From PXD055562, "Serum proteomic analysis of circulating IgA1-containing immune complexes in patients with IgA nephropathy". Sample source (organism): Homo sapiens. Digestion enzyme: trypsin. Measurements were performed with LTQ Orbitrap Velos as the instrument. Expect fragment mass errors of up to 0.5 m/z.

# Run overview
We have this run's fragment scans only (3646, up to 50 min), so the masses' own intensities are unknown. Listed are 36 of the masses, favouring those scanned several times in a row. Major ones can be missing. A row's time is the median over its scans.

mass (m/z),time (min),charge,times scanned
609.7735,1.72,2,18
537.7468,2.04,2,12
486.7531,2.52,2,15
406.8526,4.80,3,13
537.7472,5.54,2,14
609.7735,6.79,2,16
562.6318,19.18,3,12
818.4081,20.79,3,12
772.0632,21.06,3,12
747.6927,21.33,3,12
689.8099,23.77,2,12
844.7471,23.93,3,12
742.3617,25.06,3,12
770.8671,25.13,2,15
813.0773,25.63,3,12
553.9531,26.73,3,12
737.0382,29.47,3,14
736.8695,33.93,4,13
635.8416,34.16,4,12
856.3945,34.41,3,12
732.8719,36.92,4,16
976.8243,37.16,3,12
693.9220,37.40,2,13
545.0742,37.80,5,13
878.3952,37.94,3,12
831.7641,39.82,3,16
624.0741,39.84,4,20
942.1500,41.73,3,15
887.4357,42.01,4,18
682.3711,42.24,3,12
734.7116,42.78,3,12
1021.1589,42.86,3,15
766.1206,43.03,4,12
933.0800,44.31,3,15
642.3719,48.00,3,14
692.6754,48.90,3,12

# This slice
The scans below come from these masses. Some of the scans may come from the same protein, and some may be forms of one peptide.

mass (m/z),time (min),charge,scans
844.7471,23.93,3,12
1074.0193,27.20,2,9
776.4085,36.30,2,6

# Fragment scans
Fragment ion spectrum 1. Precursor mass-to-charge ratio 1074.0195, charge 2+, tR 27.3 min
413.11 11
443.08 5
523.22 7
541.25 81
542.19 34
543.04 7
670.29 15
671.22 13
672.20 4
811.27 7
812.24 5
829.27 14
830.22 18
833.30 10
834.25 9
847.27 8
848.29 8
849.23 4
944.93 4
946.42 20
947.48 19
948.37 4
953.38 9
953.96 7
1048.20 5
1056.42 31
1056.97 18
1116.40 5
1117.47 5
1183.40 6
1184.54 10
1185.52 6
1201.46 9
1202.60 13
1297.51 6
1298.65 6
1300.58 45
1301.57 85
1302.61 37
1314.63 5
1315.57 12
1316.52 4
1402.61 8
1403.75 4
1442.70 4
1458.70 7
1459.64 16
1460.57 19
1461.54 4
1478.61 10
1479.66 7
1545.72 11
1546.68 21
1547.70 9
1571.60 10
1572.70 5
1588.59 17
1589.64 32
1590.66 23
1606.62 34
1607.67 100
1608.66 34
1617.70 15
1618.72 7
Candidates:
- ELGCGAASGTPSGILYEPPAEK (prob. 90%)
From: CD5 antigen-like (CD5L, O43866)
Assigned peaks:
- y5, 541.25
- y6, 670.29
- y7, 833.30
- y8, 946.42
- y10, 1116.40
- y12, 1300.58
- y14, 1458.70
- y15, 1545.72
- y20^2+, 953.38
- b10, 847.27
- b14, 1201.46
- b15, 1314.63
- b17, 1606.62
- y5-18, 523.22
- b5-17, 443.08
- b10-18, 829.27
- b14-18, 1183.40
- b15-17, 1297.51
- b16-18, 1459.64
- b17-18, 1588.59
- y5 M+1, 542.19
- b15-17 M+1, 1298.65

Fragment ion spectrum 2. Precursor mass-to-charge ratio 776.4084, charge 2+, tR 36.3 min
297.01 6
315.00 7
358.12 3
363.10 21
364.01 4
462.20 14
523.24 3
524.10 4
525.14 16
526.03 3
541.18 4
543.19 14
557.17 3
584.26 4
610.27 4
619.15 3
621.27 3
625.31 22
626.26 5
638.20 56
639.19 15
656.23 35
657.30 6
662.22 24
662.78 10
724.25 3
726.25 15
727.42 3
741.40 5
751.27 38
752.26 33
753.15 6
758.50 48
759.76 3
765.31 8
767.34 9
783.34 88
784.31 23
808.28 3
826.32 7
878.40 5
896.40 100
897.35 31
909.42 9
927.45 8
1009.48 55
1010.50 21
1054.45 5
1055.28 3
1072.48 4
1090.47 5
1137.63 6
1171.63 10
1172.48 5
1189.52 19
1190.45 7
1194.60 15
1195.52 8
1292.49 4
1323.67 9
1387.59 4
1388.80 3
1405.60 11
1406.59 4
Candidates:
- EVEGQILGTYVCIK (prob. 99%)
From: C4b-binding protein beta chain (C4BPB, P20851)
Assigned peaks:
- y3, 363.10
- y4, 462.20
- y5, 625.31
- y6, 726.25
- y7, 783.34
- y8, 896.40
- y9, 1009.48
- y10, 1137.63
- y11, 1194.60
- y12, 1323.67
- y12^2+, 662.22
- b3, 358.12
- b5, 543.19
- b6, 656.23
- b8, 826.32
- b9, 927.45
- b10, 1090.47
- b11, 1189.52
- b12, 1292.49
- b13, 1405.60
- y7-18, 765.31
- y8-18, 878.40
- b5-18, 525.14
- b6-18, 638.20
- b7-18, 751.27
- b8-18, 808.28
- b9-18, 909.42
- b10-18, 1072.48
- b11-18, 1171.63
- b13-18, 1387.59
- a7, 741.40
- prec-18^2+, 767.34
- y3 M+1, 364.01
- b5-18 M+1, 526.03
- y5 M+1, 626.26
- b6 M+1, 657.30
- y6 M+1, 727.42
- y7 M+1, 784.31
- y8 M+1, 897.35
- y9 M+1, 1010.50
- b11 M+1, 1190.45
- y11 M+1, 1195.52
- b13 M+1, 1406.59

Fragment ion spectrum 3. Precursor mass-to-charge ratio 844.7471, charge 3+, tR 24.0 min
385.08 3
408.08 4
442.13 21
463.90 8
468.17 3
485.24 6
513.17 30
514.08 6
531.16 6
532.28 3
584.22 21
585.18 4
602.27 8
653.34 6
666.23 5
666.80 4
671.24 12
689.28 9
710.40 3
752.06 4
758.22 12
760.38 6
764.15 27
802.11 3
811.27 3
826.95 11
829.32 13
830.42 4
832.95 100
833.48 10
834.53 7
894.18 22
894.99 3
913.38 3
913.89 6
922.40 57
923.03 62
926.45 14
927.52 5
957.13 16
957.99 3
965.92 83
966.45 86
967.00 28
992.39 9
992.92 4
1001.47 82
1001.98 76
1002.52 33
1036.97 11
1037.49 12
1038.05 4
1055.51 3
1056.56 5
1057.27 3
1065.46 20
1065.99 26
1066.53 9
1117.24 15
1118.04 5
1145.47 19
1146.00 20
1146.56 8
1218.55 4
Relative to scan 1, the neutral mass is about 385.20 Da heavier. Moved by the same mass, divided by the ion's charge: scan 1's y5 to 926.45 (y8 here), y6 to 1055.51 (y9 here), y7 to 1218.55 (y10 here), y20^2+ to 1146.00 (y23^2+ here).
Candidates:
- ELGCGAASGTPSGILYEPPAEKEQK (prob. 99%)
From: CD5 antigen-like (CD5L, O43866)
Assigned peaks:
- y8, 926.45
- y9, 1055.51
- y10, 1218.55
- y16^2+, 894.18
- y17^2+, 922.40
- y18^2+, 966.45
- y19^2+, 1001.98
- y20^2+, 1036.97
- y21^2+, 1065.99
- y22^2+, 1117.24
- y23^2+, 1146.00
- y23^3+, 764.15
- b6, 531.16
- b7, 602.27
- b8, 689.28
- y18-18^2+, 957.13
- b4-18, 385.08
- b5-18, 442.13
- b6-18, 513.17
- b7-18, 584.22
- b8-18, 671.24
- y7 or b10-18, 829.32
- b6-18 M+1, 514.08
- b7-18 M+1, 585.18
- y8 M+1, 927.52

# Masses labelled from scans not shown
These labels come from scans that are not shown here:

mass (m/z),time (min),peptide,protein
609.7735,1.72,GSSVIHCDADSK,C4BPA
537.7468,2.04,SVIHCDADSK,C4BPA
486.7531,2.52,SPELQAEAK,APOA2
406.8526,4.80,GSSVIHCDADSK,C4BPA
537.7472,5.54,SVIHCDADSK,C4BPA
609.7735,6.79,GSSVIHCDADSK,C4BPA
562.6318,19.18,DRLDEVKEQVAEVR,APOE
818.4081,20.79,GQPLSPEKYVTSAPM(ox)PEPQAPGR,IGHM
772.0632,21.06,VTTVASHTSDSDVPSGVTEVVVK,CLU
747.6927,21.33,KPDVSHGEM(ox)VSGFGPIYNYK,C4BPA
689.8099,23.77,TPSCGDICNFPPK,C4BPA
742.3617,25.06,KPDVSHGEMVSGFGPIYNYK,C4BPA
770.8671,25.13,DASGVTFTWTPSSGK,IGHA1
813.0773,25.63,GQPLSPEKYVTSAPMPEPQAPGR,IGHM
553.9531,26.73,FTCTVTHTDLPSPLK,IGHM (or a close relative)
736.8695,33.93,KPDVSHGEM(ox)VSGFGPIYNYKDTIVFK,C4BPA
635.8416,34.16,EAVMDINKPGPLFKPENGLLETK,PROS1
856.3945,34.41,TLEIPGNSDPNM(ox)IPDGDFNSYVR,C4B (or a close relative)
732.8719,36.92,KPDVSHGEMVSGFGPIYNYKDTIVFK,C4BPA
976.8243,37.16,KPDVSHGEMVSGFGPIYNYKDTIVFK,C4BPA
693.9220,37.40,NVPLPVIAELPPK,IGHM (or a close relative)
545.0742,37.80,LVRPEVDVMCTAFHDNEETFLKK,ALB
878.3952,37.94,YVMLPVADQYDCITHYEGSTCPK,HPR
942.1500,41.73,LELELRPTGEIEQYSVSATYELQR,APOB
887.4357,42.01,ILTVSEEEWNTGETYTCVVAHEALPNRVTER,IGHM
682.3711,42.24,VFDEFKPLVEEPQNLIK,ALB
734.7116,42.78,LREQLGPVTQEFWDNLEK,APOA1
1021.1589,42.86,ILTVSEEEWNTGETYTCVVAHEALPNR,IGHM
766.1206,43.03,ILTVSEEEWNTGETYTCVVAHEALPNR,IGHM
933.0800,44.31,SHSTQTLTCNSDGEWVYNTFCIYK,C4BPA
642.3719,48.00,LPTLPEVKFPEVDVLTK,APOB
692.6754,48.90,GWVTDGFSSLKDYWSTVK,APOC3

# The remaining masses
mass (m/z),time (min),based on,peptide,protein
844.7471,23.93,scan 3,ELGCGAASGTPSGILYEPPAEKEQK,CD5L
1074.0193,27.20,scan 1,ELGCGAASGTPSGILYEPPAEK,CD5L
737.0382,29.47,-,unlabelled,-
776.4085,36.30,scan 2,EVEGQILGTYVCIK,C4BPB
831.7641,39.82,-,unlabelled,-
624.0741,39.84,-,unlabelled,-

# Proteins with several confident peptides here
- Scans 1 and 3: 2 peptides of CD5 antigen-like (CD5L, O43866). These scans cover residues 64-88 of its 347 residues.